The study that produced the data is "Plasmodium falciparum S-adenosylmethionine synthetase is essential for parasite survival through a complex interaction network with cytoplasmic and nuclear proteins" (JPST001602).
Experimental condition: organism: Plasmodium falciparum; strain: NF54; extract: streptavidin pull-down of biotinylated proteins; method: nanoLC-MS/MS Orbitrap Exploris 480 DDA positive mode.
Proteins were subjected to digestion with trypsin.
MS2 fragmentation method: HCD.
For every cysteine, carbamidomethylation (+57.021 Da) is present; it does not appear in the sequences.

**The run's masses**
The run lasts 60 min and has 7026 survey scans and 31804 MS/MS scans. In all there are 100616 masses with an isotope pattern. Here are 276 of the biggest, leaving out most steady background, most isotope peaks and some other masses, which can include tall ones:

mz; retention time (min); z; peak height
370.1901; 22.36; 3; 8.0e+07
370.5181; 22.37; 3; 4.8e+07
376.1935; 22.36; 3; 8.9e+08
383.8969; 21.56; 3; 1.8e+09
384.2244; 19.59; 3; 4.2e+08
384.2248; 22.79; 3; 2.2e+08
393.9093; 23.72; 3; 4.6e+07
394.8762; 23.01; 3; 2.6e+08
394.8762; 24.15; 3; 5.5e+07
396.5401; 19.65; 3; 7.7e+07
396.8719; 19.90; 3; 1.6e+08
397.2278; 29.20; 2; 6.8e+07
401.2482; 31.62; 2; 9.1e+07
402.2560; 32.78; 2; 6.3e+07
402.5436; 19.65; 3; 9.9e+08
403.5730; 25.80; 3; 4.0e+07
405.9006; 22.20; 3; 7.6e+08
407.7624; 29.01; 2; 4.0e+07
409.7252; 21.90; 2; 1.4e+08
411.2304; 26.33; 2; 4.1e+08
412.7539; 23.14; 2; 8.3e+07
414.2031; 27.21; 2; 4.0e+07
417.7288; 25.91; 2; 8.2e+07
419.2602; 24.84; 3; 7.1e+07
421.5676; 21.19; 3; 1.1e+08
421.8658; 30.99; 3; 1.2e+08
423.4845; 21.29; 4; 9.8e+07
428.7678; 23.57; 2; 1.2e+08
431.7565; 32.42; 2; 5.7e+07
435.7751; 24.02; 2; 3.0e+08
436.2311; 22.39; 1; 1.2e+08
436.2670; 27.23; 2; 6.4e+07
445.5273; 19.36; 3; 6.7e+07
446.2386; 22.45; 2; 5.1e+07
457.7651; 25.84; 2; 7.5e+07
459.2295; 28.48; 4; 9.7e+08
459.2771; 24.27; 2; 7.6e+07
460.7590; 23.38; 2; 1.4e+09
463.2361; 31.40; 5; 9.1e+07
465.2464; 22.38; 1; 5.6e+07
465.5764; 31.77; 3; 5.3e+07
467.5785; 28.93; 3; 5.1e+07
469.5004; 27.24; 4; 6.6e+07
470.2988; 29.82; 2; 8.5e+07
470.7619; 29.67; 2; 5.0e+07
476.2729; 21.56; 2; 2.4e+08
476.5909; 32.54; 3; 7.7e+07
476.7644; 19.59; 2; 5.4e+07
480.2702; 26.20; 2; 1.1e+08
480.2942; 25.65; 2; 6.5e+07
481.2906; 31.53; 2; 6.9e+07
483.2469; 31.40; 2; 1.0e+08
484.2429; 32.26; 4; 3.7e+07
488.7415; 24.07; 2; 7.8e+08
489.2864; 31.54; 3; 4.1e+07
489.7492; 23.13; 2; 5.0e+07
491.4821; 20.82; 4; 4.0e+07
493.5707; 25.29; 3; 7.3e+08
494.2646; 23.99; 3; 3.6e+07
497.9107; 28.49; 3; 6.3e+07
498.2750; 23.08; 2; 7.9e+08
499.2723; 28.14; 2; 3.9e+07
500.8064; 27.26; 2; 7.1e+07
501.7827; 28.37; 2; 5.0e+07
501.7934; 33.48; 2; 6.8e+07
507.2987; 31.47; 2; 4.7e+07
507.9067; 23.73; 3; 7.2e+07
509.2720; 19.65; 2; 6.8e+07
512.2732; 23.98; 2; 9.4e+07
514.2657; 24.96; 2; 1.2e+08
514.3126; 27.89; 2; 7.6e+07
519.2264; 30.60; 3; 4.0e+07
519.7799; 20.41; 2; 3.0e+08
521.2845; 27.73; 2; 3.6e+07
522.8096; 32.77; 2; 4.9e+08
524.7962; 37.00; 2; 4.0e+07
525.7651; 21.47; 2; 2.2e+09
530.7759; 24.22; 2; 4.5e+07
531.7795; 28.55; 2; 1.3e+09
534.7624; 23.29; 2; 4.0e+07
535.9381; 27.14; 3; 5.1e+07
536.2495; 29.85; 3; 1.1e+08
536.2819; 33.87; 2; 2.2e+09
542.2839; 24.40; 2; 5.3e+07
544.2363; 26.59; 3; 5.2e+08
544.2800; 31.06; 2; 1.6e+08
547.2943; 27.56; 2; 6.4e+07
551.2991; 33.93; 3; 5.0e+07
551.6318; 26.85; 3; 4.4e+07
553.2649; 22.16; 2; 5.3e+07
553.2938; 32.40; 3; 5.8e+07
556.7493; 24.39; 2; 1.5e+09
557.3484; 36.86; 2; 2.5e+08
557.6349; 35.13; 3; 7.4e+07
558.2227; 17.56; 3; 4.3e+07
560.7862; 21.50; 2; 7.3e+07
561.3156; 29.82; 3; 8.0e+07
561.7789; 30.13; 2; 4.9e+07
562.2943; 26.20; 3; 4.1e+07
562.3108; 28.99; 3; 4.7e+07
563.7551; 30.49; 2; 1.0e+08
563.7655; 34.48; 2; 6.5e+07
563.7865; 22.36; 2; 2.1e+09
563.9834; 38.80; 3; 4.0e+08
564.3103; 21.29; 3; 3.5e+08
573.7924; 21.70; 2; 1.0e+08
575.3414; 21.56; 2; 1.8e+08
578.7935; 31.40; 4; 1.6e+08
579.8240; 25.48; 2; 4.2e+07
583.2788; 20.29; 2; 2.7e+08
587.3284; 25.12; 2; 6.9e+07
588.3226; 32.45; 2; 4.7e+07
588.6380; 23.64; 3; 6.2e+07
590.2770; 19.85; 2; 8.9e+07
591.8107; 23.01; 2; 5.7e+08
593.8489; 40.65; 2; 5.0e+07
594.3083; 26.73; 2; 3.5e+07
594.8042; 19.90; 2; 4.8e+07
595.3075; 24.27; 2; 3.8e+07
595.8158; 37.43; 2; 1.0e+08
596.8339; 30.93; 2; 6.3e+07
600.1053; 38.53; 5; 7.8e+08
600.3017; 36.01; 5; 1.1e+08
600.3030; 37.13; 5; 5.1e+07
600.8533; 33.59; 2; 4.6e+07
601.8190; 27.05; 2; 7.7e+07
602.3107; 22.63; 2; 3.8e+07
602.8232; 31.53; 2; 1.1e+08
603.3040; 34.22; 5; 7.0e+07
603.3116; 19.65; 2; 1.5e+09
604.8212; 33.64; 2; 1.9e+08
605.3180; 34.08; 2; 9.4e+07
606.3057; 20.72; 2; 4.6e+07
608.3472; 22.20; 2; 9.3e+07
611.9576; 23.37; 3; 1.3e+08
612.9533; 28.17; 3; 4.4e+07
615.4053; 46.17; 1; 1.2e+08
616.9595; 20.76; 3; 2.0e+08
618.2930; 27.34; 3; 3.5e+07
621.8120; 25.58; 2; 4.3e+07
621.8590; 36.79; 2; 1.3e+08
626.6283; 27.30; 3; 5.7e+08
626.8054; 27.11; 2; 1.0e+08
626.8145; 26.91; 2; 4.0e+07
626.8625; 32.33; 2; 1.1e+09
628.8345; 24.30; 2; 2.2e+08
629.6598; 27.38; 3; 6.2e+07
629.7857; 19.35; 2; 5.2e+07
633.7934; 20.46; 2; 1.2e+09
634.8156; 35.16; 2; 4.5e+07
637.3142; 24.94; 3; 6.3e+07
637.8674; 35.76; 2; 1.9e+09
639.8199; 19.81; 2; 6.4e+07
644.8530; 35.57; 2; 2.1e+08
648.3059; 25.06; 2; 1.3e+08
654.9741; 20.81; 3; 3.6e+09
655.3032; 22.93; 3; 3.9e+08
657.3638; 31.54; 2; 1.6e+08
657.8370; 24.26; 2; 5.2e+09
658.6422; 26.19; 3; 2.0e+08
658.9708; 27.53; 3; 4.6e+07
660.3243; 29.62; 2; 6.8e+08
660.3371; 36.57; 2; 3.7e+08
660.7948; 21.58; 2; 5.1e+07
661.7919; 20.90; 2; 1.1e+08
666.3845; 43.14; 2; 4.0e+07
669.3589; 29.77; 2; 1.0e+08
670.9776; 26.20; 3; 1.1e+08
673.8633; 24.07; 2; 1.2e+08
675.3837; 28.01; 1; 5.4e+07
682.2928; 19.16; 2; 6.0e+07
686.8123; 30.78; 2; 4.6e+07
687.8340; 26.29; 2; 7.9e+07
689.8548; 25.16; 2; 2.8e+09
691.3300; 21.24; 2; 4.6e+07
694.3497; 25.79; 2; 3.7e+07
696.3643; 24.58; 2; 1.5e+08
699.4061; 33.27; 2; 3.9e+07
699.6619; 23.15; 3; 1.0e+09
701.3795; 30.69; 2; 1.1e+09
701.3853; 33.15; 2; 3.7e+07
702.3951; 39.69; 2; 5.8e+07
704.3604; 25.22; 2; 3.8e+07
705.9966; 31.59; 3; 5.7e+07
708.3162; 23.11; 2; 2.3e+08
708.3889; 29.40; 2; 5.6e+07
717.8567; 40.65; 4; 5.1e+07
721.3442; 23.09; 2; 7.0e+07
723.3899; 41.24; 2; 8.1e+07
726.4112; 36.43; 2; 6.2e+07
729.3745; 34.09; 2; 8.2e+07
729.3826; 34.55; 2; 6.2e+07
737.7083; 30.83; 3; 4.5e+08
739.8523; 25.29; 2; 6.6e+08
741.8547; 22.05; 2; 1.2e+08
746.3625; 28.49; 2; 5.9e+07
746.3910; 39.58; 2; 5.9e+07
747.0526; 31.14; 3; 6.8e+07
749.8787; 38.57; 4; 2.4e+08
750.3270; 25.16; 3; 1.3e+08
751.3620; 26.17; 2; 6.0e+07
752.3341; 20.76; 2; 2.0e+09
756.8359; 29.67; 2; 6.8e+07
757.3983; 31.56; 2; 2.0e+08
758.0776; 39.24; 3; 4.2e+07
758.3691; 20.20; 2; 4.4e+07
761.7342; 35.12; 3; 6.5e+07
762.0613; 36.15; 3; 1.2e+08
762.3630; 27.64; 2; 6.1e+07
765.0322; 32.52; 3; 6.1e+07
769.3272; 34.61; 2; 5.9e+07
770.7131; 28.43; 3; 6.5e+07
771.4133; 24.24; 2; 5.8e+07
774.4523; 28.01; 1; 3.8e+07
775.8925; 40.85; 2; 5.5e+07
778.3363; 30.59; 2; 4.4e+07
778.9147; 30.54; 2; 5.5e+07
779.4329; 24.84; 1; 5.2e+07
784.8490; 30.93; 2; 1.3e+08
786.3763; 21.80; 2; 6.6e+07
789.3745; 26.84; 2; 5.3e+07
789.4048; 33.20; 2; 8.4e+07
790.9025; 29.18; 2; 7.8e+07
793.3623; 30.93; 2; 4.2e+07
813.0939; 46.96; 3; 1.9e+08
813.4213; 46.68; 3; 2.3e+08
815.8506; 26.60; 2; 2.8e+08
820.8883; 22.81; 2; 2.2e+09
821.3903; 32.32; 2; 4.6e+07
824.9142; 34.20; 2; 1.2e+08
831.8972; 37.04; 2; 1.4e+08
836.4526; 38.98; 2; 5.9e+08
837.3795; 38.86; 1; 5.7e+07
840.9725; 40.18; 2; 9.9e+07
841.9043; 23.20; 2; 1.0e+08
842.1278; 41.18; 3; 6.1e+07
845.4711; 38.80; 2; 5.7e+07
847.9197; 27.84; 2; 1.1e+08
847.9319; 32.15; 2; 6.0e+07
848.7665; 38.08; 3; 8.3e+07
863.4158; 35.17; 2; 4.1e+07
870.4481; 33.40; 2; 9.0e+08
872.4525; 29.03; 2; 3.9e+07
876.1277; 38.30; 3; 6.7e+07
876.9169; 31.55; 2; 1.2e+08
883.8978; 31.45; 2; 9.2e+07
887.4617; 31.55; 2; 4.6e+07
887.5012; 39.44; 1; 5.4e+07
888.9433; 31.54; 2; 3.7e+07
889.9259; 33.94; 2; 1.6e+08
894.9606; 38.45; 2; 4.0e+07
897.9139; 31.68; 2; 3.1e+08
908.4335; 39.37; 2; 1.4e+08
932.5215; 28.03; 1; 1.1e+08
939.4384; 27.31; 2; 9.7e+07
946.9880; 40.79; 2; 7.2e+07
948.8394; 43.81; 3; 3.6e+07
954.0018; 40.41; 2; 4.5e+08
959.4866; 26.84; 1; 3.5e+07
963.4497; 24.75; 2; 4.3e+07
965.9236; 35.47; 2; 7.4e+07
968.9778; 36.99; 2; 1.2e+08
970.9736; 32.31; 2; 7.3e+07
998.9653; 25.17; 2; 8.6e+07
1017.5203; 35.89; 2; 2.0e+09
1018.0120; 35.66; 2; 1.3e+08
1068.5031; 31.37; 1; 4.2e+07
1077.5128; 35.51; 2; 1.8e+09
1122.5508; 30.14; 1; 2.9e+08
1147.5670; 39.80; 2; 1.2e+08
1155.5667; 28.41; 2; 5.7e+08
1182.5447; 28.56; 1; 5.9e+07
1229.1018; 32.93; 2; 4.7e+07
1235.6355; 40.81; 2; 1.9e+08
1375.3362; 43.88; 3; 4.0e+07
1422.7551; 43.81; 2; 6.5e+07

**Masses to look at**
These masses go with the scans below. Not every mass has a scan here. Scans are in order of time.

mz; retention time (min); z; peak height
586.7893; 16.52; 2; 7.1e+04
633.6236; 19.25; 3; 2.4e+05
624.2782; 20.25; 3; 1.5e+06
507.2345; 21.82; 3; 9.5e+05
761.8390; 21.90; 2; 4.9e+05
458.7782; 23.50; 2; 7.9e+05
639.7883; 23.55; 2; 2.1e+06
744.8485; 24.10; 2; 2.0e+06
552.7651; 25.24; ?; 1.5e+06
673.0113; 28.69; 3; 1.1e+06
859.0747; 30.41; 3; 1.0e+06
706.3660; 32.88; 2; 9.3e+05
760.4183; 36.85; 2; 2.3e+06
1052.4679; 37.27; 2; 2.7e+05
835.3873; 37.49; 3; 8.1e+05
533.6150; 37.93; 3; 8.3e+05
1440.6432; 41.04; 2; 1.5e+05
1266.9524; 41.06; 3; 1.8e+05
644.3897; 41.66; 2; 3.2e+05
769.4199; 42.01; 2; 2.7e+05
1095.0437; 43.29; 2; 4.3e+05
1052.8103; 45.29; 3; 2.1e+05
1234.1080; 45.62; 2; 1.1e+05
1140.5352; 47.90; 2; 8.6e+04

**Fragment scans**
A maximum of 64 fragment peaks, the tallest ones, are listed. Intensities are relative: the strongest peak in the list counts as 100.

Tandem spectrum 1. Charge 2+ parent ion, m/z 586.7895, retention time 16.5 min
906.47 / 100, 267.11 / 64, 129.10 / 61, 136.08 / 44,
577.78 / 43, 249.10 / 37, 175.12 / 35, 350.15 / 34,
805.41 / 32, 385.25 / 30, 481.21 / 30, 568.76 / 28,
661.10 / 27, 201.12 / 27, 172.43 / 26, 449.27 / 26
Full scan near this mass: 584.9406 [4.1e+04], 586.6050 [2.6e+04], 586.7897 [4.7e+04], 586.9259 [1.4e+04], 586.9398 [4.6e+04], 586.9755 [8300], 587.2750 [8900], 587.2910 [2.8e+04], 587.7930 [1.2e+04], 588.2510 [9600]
Peak identities:
906.47,y(7)+
267.11,b(2)+
136.08,imm. Y
577.78,prec-H2O++
249.10,b(2)-H2O+
175.12,y(1)+
350.15,b(3)-H2O+
805.41,y(6)+
385.25,y(3)+
Match: EHTYQEPLR - 90%

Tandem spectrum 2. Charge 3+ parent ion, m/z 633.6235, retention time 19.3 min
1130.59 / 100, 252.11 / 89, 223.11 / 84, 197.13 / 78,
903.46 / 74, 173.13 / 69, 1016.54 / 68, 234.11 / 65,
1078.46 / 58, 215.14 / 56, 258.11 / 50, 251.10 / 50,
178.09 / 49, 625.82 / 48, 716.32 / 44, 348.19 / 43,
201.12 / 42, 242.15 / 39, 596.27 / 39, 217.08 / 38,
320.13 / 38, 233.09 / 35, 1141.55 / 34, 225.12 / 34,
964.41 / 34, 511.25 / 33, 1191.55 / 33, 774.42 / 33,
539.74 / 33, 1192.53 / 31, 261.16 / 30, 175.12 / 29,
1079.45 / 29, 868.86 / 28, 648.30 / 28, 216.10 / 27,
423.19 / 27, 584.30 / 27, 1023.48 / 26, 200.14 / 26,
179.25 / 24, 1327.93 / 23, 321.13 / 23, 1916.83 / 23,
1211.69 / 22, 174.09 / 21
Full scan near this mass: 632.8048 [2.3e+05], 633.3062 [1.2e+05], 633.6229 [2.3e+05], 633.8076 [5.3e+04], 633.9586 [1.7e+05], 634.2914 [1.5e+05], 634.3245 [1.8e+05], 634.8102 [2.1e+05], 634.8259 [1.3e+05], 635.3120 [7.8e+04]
Peak identities:
223.11,a(2)+
1078.46,y(9)+
251.10,b(2)+
716.32,y(12)-NH3++
348.19,y(3)+
596.27,y(10)++
320.13,b(3)-H2O+
233.09,b(2)-H2O+
964.41,y(8)+
511.25,y(4)+
1191.55,y(10)+
539.74,y(9)++
261.16,y(2)+
648.30,y(5)+
Match: YSSIQEINDNSHYSNK - 99%

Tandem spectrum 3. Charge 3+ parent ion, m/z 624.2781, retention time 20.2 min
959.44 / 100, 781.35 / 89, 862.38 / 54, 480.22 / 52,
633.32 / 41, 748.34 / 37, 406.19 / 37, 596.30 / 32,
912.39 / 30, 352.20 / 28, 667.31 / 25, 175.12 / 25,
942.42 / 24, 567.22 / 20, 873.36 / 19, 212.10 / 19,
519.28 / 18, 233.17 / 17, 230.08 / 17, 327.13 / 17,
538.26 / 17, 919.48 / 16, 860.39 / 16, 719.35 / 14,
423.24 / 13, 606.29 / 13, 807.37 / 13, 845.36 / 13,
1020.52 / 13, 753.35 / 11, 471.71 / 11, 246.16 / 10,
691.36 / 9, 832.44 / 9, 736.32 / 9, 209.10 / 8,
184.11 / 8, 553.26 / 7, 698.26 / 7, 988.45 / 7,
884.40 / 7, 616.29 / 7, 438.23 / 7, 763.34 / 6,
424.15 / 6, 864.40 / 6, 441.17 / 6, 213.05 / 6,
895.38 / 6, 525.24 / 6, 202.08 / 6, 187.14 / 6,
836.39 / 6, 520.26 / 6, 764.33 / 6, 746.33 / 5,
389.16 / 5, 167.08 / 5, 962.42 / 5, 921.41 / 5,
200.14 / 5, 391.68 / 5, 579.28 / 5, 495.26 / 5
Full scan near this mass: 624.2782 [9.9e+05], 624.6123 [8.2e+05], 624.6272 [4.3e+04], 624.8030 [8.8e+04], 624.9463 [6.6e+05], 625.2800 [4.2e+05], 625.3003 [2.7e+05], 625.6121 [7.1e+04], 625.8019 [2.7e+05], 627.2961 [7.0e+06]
Peak identities:
959.44,y(8)+
781.35,b(7)+
862.38,y(7)+
480.22,y(8)++
633.32,y(5)+
748.34,y(6)+
406.19,y(3)+
912.39,b(8)+
352.20,b(3)+
667.31,b(6)+
175.12,y(1)+
942.42,y(8)-NH3+
212.10,int(PN)
519.28,y(4)+
230.08,int(ND)
327.13,int(PND)
538.26,b(5)+
423.24,b(4)+
845.36,y(7)-NH3+
753.35,a(7)+
471.71,y(8)-NH3++
246.16,y(2)+
209.10,int(HA)
184.11,int(PN-CO)
616.29,y(5)-NH3+
763.34,b(7)-H2O+
202.08,int(ND-CO)
187.14,a(2)+
520.26,b(5)-H2O+
764.33,b(7)-NH3+
389.16,y(3)-NH3+
Match: TLHADENMPNDNICAR - 99%

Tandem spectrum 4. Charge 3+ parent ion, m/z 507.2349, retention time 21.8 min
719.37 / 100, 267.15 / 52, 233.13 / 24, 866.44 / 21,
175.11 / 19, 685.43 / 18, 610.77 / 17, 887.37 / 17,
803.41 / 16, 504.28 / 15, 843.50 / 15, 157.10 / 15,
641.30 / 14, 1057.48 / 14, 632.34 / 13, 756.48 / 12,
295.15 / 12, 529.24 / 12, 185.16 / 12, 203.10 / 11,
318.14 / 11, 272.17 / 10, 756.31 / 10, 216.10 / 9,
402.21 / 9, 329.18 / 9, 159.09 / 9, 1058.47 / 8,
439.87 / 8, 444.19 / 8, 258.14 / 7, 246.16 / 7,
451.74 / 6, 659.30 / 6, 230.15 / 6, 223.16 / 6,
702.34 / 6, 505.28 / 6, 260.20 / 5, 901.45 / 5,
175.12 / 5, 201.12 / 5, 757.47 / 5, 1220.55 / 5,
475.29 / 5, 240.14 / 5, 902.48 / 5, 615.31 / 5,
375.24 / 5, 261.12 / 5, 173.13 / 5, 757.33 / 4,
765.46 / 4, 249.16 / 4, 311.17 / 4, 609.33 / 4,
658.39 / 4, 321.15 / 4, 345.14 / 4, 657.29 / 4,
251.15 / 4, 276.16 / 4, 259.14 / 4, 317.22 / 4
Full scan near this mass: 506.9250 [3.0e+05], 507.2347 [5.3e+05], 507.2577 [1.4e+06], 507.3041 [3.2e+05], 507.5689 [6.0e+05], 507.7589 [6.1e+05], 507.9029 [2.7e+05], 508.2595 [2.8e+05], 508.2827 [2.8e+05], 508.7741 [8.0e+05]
Peak identities:
175.11,a(2)+
610.77,y(10)++
887.37,y(7)+
641.30,y(5)+
1057.48,y(9)+
529.24,y(9)++
203.10,b(2)+
318.14,int(PYG)
439.87,y(11)+++
444.19,y(7)++
246.16,y(2)+
659.30,y(11)++
1220.55,y(10)+
615.31,b(6)-H2O+
321.15,y(5)++
Match: TTPYGIMDHEEAR - 99%

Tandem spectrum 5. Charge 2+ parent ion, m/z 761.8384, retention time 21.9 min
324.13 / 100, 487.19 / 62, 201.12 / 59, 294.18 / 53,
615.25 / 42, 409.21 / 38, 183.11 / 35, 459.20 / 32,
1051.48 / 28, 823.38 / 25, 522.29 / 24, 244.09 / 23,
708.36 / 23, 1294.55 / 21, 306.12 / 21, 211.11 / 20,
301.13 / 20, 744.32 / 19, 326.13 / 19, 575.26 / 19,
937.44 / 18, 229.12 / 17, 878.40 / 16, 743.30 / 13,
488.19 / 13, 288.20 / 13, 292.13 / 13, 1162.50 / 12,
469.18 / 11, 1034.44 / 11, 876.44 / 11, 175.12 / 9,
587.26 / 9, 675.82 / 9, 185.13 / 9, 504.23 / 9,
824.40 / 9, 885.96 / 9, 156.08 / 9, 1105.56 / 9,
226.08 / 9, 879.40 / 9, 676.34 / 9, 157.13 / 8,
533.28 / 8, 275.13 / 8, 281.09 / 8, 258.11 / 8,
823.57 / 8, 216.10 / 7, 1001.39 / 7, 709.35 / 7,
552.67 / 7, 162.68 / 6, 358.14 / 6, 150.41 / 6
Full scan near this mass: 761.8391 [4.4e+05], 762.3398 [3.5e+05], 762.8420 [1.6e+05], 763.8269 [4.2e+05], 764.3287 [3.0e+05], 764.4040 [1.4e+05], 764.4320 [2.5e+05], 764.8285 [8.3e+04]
Peak identities:
201.12,a(2)+
294.18,y(2)+
409.21,y(3)+
1051.48,y(9)+
823.38,y(7)+
522.29,y(4)+
708.36,y(6)+
1294.55,y(11)+
211.11,b(2)-H2O+
326.13,b(3)-H2O+
937.44,y(8)+
229.12,b(2)+
1162.50,y(10)-NH3+
1034.44,y(9)-NH3+
1001.39,b(9)+
358.14,int(DQN)
Match: EVDQNNDGEIDFK - 99%

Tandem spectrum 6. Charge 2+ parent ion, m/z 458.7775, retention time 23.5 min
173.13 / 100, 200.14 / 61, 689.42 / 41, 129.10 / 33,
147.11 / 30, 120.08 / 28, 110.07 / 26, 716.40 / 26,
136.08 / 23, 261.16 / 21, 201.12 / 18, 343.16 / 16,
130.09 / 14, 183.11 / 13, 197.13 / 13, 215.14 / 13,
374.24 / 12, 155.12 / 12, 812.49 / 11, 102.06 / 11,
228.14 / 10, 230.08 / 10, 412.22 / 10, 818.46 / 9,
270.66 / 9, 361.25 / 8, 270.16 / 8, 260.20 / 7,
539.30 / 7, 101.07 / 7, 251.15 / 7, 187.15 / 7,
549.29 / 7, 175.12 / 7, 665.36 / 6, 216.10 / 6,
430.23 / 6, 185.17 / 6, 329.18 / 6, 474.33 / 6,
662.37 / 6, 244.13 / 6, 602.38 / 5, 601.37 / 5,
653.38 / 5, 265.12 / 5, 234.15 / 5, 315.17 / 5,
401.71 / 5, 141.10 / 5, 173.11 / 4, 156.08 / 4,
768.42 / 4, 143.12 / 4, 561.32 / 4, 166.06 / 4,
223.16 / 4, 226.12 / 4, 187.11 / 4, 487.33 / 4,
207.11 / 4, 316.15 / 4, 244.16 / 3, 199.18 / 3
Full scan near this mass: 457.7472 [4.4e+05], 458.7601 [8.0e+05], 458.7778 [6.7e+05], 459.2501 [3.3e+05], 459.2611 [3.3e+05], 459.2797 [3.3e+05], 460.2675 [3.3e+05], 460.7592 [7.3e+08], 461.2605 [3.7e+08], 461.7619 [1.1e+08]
Peak identities:
200.14,a(2)+
689.42,y(6)+
129.10,y(1)-H2O+
147.11,y(1)+
130.09,y(1)-NH3+
228.14,b(2)+
361.25,y(3)+
260.20,y(2)+
101.07,imm. Q
430.23,int(SQIT)
329.18,int(ISQ)
474.33,y(4)+
315.17,b(3)+
Match: NISQITIK - 99%

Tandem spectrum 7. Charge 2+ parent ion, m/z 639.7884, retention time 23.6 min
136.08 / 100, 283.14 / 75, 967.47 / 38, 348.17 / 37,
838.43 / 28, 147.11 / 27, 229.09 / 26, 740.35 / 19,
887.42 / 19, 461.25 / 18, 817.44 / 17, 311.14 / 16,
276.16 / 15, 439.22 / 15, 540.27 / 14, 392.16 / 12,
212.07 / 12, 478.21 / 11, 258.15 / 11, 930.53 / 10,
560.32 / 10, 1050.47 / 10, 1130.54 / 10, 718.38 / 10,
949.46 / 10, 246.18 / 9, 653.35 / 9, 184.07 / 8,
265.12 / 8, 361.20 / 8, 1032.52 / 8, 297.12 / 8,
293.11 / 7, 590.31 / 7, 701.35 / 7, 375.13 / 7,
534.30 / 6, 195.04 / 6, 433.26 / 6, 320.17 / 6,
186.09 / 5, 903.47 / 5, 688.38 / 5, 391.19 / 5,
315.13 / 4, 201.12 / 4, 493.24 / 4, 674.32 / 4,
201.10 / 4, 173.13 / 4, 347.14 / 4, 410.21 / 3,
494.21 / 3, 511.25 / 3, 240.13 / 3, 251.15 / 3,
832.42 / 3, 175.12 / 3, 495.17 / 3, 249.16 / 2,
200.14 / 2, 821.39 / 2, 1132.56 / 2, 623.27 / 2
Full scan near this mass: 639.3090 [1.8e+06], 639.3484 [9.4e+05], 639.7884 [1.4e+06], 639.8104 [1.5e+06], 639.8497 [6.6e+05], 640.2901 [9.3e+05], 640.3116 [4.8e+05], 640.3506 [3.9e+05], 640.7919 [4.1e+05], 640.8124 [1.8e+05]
Peak identities:
136.08,imm. Y
147.11,y(1)+
229.09,b(2)+
740.35,y(6)+
887.42,y(7)+
276.16,y(2)+
392.16,b(3)+
212.07,b(2)-NH3+
478.21,y(4)+
258.15,y(2)-H2O+
1050.47,y(8)+
375.13,b(3)-NH3+
391.19,y(3)+
201.10,a(2)+
410.21,int(YFV)
495.17,int(YSDE)
623.27,y(5)-H2O+
Match: NNYFVYSDEK - 99%

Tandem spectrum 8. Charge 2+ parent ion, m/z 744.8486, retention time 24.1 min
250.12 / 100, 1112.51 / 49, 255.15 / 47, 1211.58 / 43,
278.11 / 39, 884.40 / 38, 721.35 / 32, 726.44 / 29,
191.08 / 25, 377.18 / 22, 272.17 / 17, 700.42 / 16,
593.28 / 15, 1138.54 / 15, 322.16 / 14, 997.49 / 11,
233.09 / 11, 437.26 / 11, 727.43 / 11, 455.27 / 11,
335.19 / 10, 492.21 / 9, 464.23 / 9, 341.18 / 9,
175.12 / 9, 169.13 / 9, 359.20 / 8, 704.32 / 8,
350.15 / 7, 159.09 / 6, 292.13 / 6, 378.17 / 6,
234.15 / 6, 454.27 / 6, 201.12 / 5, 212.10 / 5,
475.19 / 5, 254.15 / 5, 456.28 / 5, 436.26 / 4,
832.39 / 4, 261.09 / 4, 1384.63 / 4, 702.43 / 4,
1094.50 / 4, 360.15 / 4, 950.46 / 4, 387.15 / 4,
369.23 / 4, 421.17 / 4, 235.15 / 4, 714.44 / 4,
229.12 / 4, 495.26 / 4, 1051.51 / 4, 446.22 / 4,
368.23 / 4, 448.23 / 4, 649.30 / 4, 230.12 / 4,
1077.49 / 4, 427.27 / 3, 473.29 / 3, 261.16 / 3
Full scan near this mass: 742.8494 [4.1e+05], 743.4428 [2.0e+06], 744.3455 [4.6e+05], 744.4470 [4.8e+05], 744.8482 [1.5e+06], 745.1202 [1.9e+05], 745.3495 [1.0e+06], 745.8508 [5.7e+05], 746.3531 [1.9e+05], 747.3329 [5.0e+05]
Peak identities:
250.12,a(2)+
1112.51,y(9)+
1211.58,y(10)+
278.11,b(2)+
884.40,y(7)+
377.18,b(3)+
593.28,y(5)+
997.49,y(8)+
335.19,y(3)+
492.21,b(4)+
704.32,y(6)-NH3+
292.13,int(YQ)
234.15,y(2)+
201.12,int(DI-CO)
475.19,b(4)-NH3+
261.09,b(2)-NH3+
1094.50,y(9)-H2O+
387.15,int(QEE)
421.17,int(YQE)
229.12,int(DI)
446.22,y(4)-H2O+
Match: NYVDIYQEETSK - 99%

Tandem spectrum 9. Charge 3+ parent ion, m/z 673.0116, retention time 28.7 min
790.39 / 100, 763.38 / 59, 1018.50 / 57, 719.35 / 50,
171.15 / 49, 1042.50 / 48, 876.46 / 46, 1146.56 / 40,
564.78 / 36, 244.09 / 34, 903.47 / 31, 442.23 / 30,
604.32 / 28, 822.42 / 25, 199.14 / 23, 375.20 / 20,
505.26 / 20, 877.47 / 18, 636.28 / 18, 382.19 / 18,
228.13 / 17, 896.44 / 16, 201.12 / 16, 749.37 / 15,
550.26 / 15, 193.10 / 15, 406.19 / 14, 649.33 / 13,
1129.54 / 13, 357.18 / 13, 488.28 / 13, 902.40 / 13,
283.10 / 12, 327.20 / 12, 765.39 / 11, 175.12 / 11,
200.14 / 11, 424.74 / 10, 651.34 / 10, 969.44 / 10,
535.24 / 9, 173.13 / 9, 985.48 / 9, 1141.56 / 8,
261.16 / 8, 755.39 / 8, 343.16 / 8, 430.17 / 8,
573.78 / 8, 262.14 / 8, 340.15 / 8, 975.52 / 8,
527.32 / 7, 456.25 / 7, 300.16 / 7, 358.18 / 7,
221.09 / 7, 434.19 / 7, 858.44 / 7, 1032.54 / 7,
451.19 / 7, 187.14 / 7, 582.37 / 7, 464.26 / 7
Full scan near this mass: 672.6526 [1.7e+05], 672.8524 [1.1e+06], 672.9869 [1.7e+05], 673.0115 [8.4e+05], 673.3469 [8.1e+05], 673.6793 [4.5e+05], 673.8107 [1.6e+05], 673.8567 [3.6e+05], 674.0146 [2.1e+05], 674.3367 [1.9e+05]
Peak identities:
763.38,b(7)+
1042.50,y(9)+
876.46,b(8)+
822.42,y(7)+
375.20,y(3)+
382.19,b(7)++
550.26,b(5)+
649.33,b(6)+
488.28,y(4)+
765.39,y(6)+
651.34,y(5)+
985.48,y(8)+
1141.56,y(10)+
261.16,y(2)+
975.52,b(9)+
358.18,y(3)-NH3+
858.44,b(8)-H2O+
1032.54,b(10)+
451.19,b(4)+
Match: TPDHVVNIVGYGNYINNK - 99%
Looks chimeric with: VVQDIADVVCAR, 2+, precursor 672.85. Ions: y(1)+ 175.12, b(2)+ 199.14, b(3)+ 327.20, y(3)+ 406.19, b(4)+ 442.23, y(4)+ 505.26, y(5)+ 604.32, y(6)+ 719.35, y(7)+ 790.39, y(8)+ 903.47, y(9)+ 1018.50, y(10)+ 1146.56

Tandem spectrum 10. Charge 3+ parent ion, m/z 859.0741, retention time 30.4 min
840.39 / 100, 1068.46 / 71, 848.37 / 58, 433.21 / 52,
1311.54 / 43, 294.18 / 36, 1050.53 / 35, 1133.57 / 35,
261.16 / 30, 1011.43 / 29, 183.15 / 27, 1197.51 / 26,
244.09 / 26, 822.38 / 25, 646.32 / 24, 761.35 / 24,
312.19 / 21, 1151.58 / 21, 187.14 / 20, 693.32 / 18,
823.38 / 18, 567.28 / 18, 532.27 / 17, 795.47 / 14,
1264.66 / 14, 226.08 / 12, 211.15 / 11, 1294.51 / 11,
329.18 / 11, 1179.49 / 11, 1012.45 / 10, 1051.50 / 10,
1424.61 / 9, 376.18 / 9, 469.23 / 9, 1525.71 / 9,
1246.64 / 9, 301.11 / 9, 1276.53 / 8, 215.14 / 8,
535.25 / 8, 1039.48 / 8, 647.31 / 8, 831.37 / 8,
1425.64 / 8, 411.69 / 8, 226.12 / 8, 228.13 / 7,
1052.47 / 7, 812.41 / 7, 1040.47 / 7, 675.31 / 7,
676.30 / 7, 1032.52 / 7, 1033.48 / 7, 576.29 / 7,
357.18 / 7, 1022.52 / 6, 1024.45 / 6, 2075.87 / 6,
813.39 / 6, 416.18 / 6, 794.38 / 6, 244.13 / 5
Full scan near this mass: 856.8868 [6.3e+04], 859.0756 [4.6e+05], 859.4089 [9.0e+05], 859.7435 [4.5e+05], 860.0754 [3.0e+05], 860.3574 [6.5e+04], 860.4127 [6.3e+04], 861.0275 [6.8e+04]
Peak identities:
840.39,b(7)+
1068.46,y(10)+
848.37,y(8)+
433.21,y(4)+
1311.54,y(12)+
294.18,int(PIT-H2O)
1050.53,b(9)+
1133.57,b(10)-H2O+
261.16,y(2)+
1011.43,y(9)+
183.15,int(PI-CO)
1197.51,y(11)+
244.09,int(NE)
822.38,b(7)-H2O+
646.32,y(6)+
761.35,y(7)+
312.19,int(PIT)
1151.58,b(10)+
187.14,int(IT-CO)
693.32,b(6)+
567.28,b(10)-H2O++
532.27,y(5)+
1264.66,b(11)+
226.08,int(NE-H2O)
211.15,int(PI)
1294.51,y(12)-NH3+
329.18,int(TIN)
1179.49,y(11)-H2O+
376.18,y(3)+
469.23,b(8)++
1246.64,b(11)-H2O+
301.11,int(NEG)
215.14,int(IT)
535.25,b(4)+
411.69,b(7)-H2O++
226.12,b(2)-NH3+
228.13,int(IN)
675.31,b(6)-H2O+
676.30,b(6)-NH3+
1032.52,b(9)-H2O+
576.29,b(10)++
357.18,int(INE)
416.18,y(4)-NH3+
Match: KNEYGTFPITINEGYSDNVGDNK - 99%

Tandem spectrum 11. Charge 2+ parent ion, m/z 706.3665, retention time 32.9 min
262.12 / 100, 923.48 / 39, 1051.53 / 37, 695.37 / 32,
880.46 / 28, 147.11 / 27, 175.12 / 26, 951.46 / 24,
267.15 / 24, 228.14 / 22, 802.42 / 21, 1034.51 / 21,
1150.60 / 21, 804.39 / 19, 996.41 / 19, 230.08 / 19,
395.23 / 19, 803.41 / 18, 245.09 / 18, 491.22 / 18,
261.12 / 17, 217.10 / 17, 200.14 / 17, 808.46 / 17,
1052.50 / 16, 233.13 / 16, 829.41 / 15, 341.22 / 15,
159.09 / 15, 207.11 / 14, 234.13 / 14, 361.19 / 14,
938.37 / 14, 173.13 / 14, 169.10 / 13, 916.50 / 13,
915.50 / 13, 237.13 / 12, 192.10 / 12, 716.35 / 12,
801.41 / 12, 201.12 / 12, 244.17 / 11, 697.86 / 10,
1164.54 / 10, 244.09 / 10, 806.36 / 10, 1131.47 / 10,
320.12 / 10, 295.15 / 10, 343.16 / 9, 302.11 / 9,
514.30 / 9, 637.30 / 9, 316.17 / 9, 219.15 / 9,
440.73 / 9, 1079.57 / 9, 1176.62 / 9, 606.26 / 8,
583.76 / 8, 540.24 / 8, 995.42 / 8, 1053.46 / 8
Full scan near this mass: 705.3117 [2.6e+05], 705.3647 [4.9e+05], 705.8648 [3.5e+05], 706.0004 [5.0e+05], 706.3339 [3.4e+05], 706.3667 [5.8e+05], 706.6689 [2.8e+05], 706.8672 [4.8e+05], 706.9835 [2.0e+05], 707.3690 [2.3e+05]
Peak identities:
262.12,b(2)+
923.48,y(8)+
1051.53,y(9)+
695.37,y(6)+
147.11,y(1)+
1034.51,y(9)-NH3+
1150.60,y(10)+
804.39,b(7)+
395.23,y(3)+
245.09,b(2)-NH3+
808.46,y(7)+
361.19,b(3)+
697.86,prec-NH3++
343.16,int(VQD)
Match: FNVQDISNVTFK - 99%
Looks chimeric with: HYYSNTDGLIFVVDSNDR, 3+, precursor 705.67. Ions: y(1)+ 175.12, y(4)+ 491.22, b(8)+ 938.37, y(8)+ 951.46, b(10)+ 1164.54

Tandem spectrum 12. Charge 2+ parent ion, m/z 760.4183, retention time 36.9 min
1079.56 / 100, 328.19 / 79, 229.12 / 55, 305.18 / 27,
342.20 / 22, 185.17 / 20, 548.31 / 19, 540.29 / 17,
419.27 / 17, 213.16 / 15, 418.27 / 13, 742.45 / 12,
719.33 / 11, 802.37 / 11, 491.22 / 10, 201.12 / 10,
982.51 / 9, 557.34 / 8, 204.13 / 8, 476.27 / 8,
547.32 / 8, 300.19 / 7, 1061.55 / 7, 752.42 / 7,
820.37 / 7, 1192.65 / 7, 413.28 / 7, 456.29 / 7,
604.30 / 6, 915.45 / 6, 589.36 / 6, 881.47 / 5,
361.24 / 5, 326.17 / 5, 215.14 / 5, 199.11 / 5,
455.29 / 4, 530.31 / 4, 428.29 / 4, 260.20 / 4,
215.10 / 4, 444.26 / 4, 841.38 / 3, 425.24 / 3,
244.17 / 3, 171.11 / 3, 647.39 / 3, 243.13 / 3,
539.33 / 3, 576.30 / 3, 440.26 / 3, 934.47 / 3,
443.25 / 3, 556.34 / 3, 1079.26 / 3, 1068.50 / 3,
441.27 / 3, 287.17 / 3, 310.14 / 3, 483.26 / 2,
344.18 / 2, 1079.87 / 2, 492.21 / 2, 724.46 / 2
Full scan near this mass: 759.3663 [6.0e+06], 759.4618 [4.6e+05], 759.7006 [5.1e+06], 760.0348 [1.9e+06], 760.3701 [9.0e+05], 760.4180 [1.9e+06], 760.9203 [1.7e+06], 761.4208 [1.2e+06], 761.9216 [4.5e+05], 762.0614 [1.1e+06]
Peak identities:
1079.56,y(9)+
328.19,b(3)+
229.12,b(2)+
185.17,int(VI-CO)
540.29,y(9)++
213.16,int(VI)
719.33,int(PTEYID)
491.22,int(PTEY)
201.12,a(2)+
982.51,y(8)+
476.27,y(4)+
300.19,a(3)+
1061.55,y(9)-H2O+
752.42,y(6)+
1192.65,y(10)+
413.28,a(4)+
604.30,int(PTEYI)
589.36,y(5)+
881.47,y(7)+
361.24,y(3)+
215.14,int(TI)
199.11,int(PT)
260.20,y(2)+
215.10,int(DV)
425.24,int(DVIP)
171.11,int(PT-CO)
443.25,int(IDTI)
441.27,b(4)+
Match: IDVIPTEYIDTIK - 99%

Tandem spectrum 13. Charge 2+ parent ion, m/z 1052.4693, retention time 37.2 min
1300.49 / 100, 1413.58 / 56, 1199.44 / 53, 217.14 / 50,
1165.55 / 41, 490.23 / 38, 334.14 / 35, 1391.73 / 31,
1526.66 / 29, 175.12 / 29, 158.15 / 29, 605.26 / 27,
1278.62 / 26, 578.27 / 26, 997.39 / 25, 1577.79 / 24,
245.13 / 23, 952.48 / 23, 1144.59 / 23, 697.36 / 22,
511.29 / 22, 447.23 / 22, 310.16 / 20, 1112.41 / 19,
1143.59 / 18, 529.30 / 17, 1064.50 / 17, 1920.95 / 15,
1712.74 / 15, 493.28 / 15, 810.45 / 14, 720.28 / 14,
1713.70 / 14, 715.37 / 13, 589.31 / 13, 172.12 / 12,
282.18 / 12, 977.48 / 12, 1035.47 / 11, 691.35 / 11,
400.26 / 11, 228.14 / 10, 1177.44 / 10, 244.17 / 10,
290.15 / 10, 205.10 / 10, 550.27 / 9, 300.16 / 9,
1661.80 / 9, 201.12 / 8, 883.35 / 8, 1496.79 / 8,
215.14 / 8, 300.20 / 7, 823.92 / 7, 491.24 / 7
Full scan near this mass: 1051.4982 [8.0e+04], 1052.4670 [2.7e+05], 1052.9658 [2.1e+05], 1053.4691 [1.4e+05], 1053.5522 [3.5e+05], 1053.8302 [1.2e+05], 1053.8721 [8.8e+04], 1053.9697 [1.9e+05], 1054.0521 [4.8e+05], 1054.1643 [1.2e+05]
Peak identities:
1300.49,y(11)+
1413.58,y(12)+
1199.44,y(10)+
217.14,a(2)+
490.23,y(4)+
334.14,int(FGE)
1526.66,y(13)+
175.12,y(1)+
605.26,y(5)+
578.27,b(5)+
997.39,y(8)+
245.13,b(2)+
447.23,int(IFGE)
1112.41,y(9)+
1712.74,y(15)+
720.28,y(6)+
691.35,b(6)+
290.15,y(2)+
205.10,int(FG)
550.27,a(5)+
300.16,int(GEL)
883.35,y(7)+
215.14,int(LT)
Match: MIFGELLTSDNYDDAEDR - 99%

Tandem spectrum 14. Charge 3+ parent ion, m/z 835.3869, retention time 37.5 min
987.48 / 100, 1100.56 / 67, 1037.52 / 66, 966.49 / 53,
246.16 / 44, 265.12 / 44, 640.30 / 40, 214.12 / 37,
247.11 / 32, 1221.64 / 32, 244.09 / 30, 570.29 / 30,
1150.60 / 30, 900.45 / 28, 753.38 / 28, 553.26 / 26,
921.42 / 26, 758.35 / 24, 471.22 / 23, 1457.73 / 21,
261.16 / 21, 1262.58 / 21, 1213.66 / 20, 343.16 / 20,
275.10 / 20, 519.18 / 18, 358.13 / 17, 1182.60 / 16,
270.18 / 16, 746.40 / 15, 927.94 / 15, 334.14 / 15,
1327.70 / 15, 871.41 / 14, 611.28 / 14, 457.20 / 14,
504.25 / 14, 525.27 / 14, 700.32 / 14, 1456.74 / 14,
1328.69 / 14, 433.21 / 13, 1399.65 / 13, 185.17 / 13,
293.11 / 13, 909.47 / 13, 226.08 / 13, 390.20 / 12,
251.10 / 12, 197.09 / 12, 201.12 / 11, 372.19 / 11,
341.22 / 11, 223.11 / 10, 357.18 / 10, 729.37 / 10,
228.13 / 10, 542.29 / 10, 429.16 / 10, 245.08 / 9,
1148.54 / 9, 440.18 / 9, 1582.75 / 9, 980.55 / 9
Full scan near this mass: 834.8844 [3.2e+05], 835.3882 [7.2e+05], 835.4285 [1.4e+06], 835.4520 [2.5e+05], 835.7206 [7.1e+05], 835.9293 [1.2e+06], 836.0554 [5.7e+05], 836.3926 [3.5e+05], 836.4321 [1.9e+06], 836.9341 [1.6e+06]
Peak identities:
246.16,y(2)+
265.12,a(2)+
921.42,y(7)+
758.35,y(6)+
1262.58,y(10)+
275.10,b(2)-H2O+
519.18,b(4)-H2O+
927.94,y(15)++
871.41,y(14)++
611.28,y(5)+
700.32,y(11)++
1399.65,y(11)+
293.11,b(2)+
341.22,int(IIN)
1148.54,y(9)+
Match: EYEDIINDLHNNLYFSYDAR - 99%
Looks chimeric with: VNENLISFLSYENK, 2+, precursor 835.43. Ions: b(2)+ 214.12, y(2)+ 261.16, b(3)+ 343.16, b(4)+ 457.20, y(4)+ 553.26, b(5)+ 570.29, y(5)+ 640.30, y(6)+ 753.38, y(7)+ 900.45, y(8)+ 987.48, y(9)+ 1100.56, y(10)+ 1213.66, y(12)+ 1456.74

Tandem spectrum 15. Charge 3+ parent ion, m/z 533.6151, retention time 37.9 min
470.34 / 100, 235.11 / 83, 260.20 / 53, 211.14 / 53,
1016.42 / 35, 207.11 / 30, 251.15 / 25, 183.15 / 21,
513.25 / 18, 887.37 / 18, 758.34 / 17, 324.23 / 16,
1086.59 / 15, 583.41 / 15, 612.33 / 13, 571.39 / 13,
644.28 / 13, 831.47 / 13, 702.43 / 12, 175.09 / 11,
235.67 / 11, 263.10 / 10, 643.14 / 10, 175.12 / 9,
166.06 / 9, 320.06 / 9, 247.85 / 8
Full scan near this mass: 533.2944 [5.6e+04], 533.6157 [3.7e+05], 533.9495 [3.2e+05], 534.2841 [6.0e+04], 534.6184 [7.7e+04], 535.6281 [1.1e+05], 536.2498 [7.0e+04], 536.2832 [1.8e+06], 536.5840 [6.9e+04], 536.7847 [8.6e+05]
Peak identities:
470.34,y(4)+
235.11,a(2)+
260.20,y(2)+
211.14,int(IP)
1016.42,b(8)+
251.15,int(LH)
183.15,int(IP-CO)
513.25,b(4)+
887.37,b(7)+
758.34,b(6)+
324.23,int(IPI)
1086.59,y(9)+
612.33,y(10)++
644.28,b(5)+
235.67,y(4)++
263.10,b(2)+
Match: DFLHMNEEIPIIK - 99%

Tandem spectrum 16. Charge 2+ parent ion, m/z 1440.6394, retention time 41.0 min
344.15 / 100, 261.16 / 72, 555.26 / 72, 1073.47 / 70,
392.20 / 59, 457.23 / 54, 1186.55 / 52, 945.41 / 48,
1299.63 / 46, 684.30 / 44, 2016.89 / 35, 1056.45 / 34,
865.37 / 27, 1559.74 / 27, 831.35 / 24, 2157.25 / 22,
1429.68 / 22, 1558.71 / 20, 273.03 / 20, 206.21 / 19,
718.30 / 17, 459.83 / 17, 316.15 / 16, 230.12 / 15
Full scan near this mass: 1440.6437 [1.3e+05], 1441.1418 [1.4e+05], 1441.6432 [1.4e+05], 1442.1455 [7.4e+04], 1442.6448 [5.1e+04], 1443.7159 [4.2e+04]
Peak identities:
344.15,b(3)+
261.16,y(2)+
555.26,y(4)+
1073.47,y(8)+
392.20,y(3)+
457.23,b(4)+
1186.55,y(9)+
945.41,y(7)+
1299.63,y(10)+
684.30,y(5)+
1056.45,y(8)-NH3+
865.37,b(7)+
316.15,a(3)+
Match: DDILYNMNDNNMQLIQNFEYMNK - 99%

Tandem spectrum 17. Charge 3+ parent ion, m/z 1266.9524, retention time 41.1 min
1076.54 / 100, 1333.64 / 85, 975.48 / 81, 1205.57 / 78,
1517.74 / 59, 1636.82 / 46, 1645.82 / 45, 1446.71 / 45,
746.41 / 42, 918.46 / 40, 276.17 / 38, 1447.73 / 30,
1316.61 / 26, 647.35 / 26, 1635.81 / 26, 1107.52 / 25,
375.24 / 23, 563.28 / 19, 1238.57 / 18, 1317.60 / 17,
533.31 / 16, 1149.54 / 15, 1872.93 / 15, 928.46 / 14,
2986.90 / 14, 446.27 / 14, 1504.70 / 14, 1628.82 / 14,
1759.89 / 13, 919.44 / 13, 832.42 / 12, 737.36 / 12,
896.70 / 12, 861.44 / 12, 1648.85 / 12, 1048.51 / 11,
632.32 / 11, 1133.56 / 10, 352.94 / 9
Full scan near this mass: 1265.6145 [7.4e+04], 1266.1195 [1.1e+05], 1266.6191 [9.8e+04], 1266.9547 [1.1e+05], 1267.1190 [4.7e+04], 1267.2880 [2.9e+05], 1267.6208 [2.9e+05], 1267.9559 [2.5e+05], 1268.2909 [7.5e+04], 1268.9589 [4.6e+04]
Peak identities:
1076.54,y(11)+
1333.64,y(13)+
975.48,y(10)+
1205.57,y(12)+
1517.74,y(15)+
1645.82,y(16)+
1446.71,y(14)+
746.41,y(7)+
918.46,y(9)+
276.17,y(2)+
1316.61,y(13)-NH3+
647.35,y(6)+
1107.52,b(10)+
375.24,y(3)+
563.28,b(5)+
1238.57,b(11)+
533.31,y(5)+
1872.93,y(18)+
928.46,y(18)-NH3++
446.27,y(4)+
1628.82,y(16)-NH3+
832.42,b(8)-H2O+
737.36,b(7)+
861.44,y(8)+
632.32,b(6)-H2O+
Match: YASQLSSLQEMGFLDNAANIQALQETGGDVNSAVTR - 99%

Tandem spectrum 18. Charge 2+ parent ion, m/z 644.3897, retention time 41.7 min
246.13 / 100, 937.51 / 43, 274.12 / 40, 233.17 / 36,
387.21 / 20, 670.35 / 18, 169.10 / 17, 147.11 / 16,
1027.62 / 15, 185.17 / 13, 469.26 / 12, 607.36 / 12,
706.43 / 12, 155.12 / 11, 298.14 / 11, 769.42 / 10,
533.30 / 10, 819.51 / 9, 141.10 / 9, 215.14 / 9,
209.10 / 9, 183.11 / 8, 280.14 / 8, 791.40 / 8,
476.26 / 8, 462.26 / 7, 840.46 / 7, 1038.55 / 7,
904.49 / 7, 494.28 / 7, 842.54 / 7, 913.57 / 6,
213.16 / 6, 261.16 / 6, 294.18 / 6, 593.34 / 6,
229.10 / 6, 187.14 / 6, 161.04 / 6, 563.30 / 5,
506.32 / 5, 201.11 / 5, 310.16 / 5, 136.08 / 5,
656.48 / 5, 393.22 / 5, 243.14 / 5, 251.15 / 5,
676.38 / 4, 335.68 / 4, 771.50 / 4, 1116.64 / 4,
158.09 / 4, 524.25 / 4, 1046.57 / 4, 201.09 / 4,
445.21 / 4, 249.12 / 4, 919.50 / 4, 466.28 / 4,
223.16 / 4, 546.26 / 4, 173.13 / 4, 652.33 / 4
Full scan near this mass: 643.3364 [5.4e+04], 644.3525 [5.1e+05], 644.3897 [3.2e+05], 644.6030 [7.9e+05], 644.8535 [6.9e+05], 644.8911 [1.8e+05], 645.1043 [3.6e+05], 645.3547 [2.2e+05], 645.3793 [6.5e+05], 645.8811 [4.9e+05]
Peak identities:
233.17,a(2)+
147.11,y(1)+
1027.62,y(10)+
842.54,y(8)+
913.57,y(9)+
261.16,b(2)+
656.48,y(6)+
771.50,y(7)+
Match: FINAADALVLLK - 90%

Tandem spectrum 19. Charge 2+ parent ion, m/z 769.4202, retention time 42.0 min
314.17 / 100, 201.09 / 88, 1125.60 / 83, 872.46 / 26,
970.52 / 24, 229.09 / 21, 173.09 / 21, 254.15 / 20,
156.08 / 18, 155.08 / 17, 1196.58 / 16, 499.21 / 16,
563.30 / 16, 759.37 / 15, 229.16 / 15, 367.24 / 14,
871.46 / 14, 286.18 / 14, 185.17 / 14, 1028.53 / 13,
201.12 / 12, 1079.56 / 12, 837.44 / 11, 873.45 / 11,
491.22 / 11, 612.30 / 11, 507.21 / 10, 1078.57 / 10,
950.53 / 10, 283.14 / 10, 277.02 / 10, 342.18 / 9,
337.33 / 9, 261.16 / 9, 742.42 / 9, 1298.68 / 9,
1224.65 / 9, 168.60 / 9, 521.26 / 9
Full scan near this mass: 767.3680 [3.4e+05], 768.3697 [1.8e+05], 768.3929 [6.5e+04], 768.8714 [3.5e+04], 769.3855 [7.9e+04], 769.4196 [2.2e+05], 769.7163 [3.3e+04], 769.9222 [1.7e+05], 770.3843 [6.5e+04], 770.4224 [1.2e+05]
Peak identities:
314.17,b(3)+
201.09,b(2)+
1125.60,y(10)+
872.46,y(7)+
173.09,a(2)+
254.15,int(VPG)
156.08,y(1)+
155.08,int(PG)
499.21,y(4)+
563.30,y(10)++
759.37,y(6)+
367.24,int(IVPG)
286.18,a(3)+
1028.53,y(9)+
612.30,y(5)+
1224.65,y(11)+
Match: AEIVPGVLFIDEVH - 99%

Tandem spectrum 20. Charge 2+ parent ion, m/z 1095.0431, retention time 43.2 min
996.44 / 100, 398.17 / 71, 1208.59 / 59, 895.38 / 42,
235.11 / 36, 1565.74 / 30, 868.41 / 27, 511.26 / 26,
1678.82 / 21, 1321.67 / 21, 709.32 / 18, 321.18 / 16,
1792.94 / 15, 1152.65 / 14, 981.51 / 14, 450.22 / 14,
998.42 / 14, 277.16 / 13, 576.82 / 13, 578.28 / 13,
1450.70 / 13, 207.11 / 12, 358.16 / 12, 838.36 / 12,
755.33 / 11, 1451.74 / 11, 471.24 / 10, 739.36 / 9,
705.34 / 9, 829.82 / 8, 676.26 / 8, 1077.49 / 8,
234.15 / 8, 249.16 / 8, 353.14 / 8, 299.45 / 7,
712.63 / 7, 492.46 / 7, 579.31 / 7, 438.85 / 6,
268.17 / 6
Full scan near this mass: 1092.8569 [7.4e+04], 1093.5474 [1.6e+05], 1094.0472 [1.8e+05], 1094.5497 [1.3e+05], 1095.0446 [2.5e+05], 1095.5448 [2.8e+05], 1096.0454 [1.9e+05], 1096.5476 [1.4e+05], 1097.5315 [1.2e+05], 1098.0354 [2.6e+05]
Peak identities:
996.44,y(9)+
398.17,b(3)+
1208.59,y(11)+
895.38,y(8)+
235.11,b(2)+
1565.74,y(14)+
868.41,b(7)+
511.26,b(4)+
1678.82,y(15)+
1321.67,y(12)+
709.32,y(6)+
321.18,y(3)+
450.22,y(4)+
277.16,int(YL)
578.28,y(5)+
1450.70,y(13)+
207.11,a(2)+
358.16,int(LDE)
838.36,y(7)+
471.24,int(LLDE)
739.36,b(6)+
1077.49,y(10)-H2O+
234.15,y(2)+
249.16,int(YL-CO)
Match: AYYLLDEILVTGEMQESSK - 99%

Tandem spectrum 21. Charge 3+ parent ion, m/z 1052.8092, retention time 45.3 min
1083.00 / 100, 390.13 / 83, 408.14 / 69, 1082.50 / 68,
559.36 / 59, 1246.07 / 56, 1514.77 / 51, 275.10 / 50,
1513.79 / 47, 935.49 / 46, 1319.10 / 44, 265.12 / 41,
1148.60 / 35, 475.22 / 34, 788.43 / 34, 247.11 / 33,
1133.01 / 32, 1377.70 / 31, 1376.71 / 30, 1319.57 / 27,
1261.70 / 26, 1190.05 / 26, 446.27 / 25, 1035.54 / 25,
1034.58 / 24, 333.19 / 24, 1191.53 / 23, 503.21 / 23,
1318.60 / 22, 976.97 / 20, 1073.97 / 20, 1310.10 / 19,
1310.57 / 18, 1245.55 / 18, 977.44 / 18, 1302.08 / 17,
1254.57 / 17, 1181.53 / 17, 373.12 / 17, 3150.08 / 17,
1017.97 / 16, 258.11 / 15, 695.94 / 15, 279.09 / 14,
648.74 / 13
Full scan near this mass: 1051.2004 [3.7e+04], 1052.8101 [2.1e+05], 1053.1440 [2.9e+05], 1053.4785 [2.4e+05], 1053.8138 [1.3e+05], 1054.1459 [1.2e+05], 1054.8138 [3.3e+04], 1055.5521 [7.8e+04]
Peak identities:
1083.00,y(18)++ M+1
390.13,b(3)-H2O+
408.14,b(3)+
1082.50,y(18)++
559.36,y(5)+
275.10,b(2)-H2O+
1513.79,y(13)+
935.49,y(8)+
1319.10,y(22)++ M+1
265.12,a(2)+
1148.60,y(10)+
788.43,y(7)+
1133.01,y(19)++
1376.71,y(12)+
1261.70,y(11)+
1190.05,y(20)++
446.27,y(4)+
1034.58,y(9)+
333.19,y(3)+
503.21,b(4)-H2O+
1318.60,y(22)++
1073.97,y(18)-NH3++
1310.10,y(22)-NH3++
1245.55,y(21)-NH3++
1181.53,y(20)-NH3++
373.12,int(PDC)
Match: EYDIEQNTPDCMFHDLNVFNDILSAR - 99%

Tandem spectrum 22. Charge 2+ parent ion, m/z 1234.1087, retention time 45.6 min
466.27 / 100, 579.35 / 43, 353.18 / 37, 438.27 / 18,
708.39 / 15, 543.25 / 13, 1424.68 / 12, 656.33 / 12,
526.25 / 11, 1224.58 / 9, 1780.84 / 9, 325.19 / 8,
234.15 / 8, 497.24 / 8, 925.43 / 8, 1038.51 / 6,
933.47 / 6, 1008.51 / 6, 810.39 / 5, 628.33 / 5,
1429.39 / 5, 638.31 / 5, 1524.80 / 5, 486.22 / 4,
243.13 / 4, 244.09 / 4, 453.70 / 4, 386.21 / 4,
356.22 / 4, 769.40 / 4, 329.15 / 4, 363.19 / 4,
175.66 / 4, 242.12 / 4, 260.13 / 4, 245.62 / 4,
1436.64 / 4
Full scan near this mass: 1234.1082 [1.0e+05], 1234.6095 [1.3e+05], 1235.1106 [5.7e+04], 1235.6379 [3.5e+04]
Peak identities:
1424.68,y(12)+
526.25,y(4)+
1224.58,y(10)+
1780.84,y(15)+
234.15,y(2)+
925.43,y(8)+
1038.51,y(9)+
810.39,y(7)+
1524.80,b(14)-H2O+
363.19,y(3)+
242.12,b(3)-H2O+
260.13,b(3)+
Match: SATISNIDQLAEWLDANVYESK - 90%

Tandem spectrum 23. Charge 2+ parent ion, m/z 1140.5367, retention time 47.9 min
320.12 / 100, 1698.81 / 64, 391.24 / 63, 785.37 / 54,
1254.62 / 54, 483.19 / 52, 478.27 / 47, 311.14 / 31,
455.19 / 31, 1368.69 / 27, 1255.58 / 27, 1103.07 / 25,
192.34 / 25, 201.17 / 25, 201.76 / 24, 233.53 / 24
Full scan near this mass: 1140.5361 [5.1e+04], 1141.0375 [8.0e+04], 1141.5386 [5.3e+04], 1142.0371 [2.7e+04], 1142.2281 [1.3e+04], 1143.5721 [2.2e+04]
Peak identities: no assignments
Match: no peptide assigned

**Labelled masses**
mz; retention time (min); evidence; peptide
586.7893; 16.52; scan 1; EHTYQEPLR
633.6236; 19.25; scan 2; YSSIQEINDNSHYSNK
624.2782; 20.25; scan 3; TLHADENMPNDNICAR
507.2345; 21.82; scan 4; TTPYGIMDHEEAR
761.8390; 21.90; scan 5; EVDQNNDGEIDFK
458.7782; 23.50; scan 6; NISQITIK
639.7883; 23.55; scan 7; NNYFVYSDEK
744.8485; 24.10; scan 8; NYVDIYQEETSK
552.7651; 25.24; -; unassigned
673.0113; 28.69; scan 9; TPDHVVNIVGYGNYINNK
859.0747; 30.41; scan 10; KNEYGTFPITINEGYSDNVGDNK
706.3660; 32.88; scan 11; FNVQDISNVTFK
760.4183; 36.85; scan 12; IDVIPTEYIDTIK
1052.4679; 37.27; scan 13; MIFGELLTSDNYDDAEDR
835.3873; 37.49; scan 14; EYEDIINDLHNNLYFSYDAR
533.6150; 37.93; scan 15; DFLHMNEEIPIIK
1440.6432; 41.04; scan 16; DDILYNMNDNNMQLIQNFEYMNK
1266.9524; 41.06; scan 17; YASQLSSLQEMGFLDNAANIQALQETGGDVNSAVTR
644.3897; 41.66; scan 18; FINAADALVLLK
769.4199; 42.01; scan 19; AEIVPGVLFIDEVH
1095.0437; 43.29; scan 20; AYYLLDEILVTGEMQESSK
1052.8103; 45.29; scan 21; EYDIEQNTPDCMFHDLNVFNDILSAR
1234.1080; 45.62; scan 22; SATISNIDQLAEWLDANVYESK
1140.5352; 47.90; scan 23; unassigned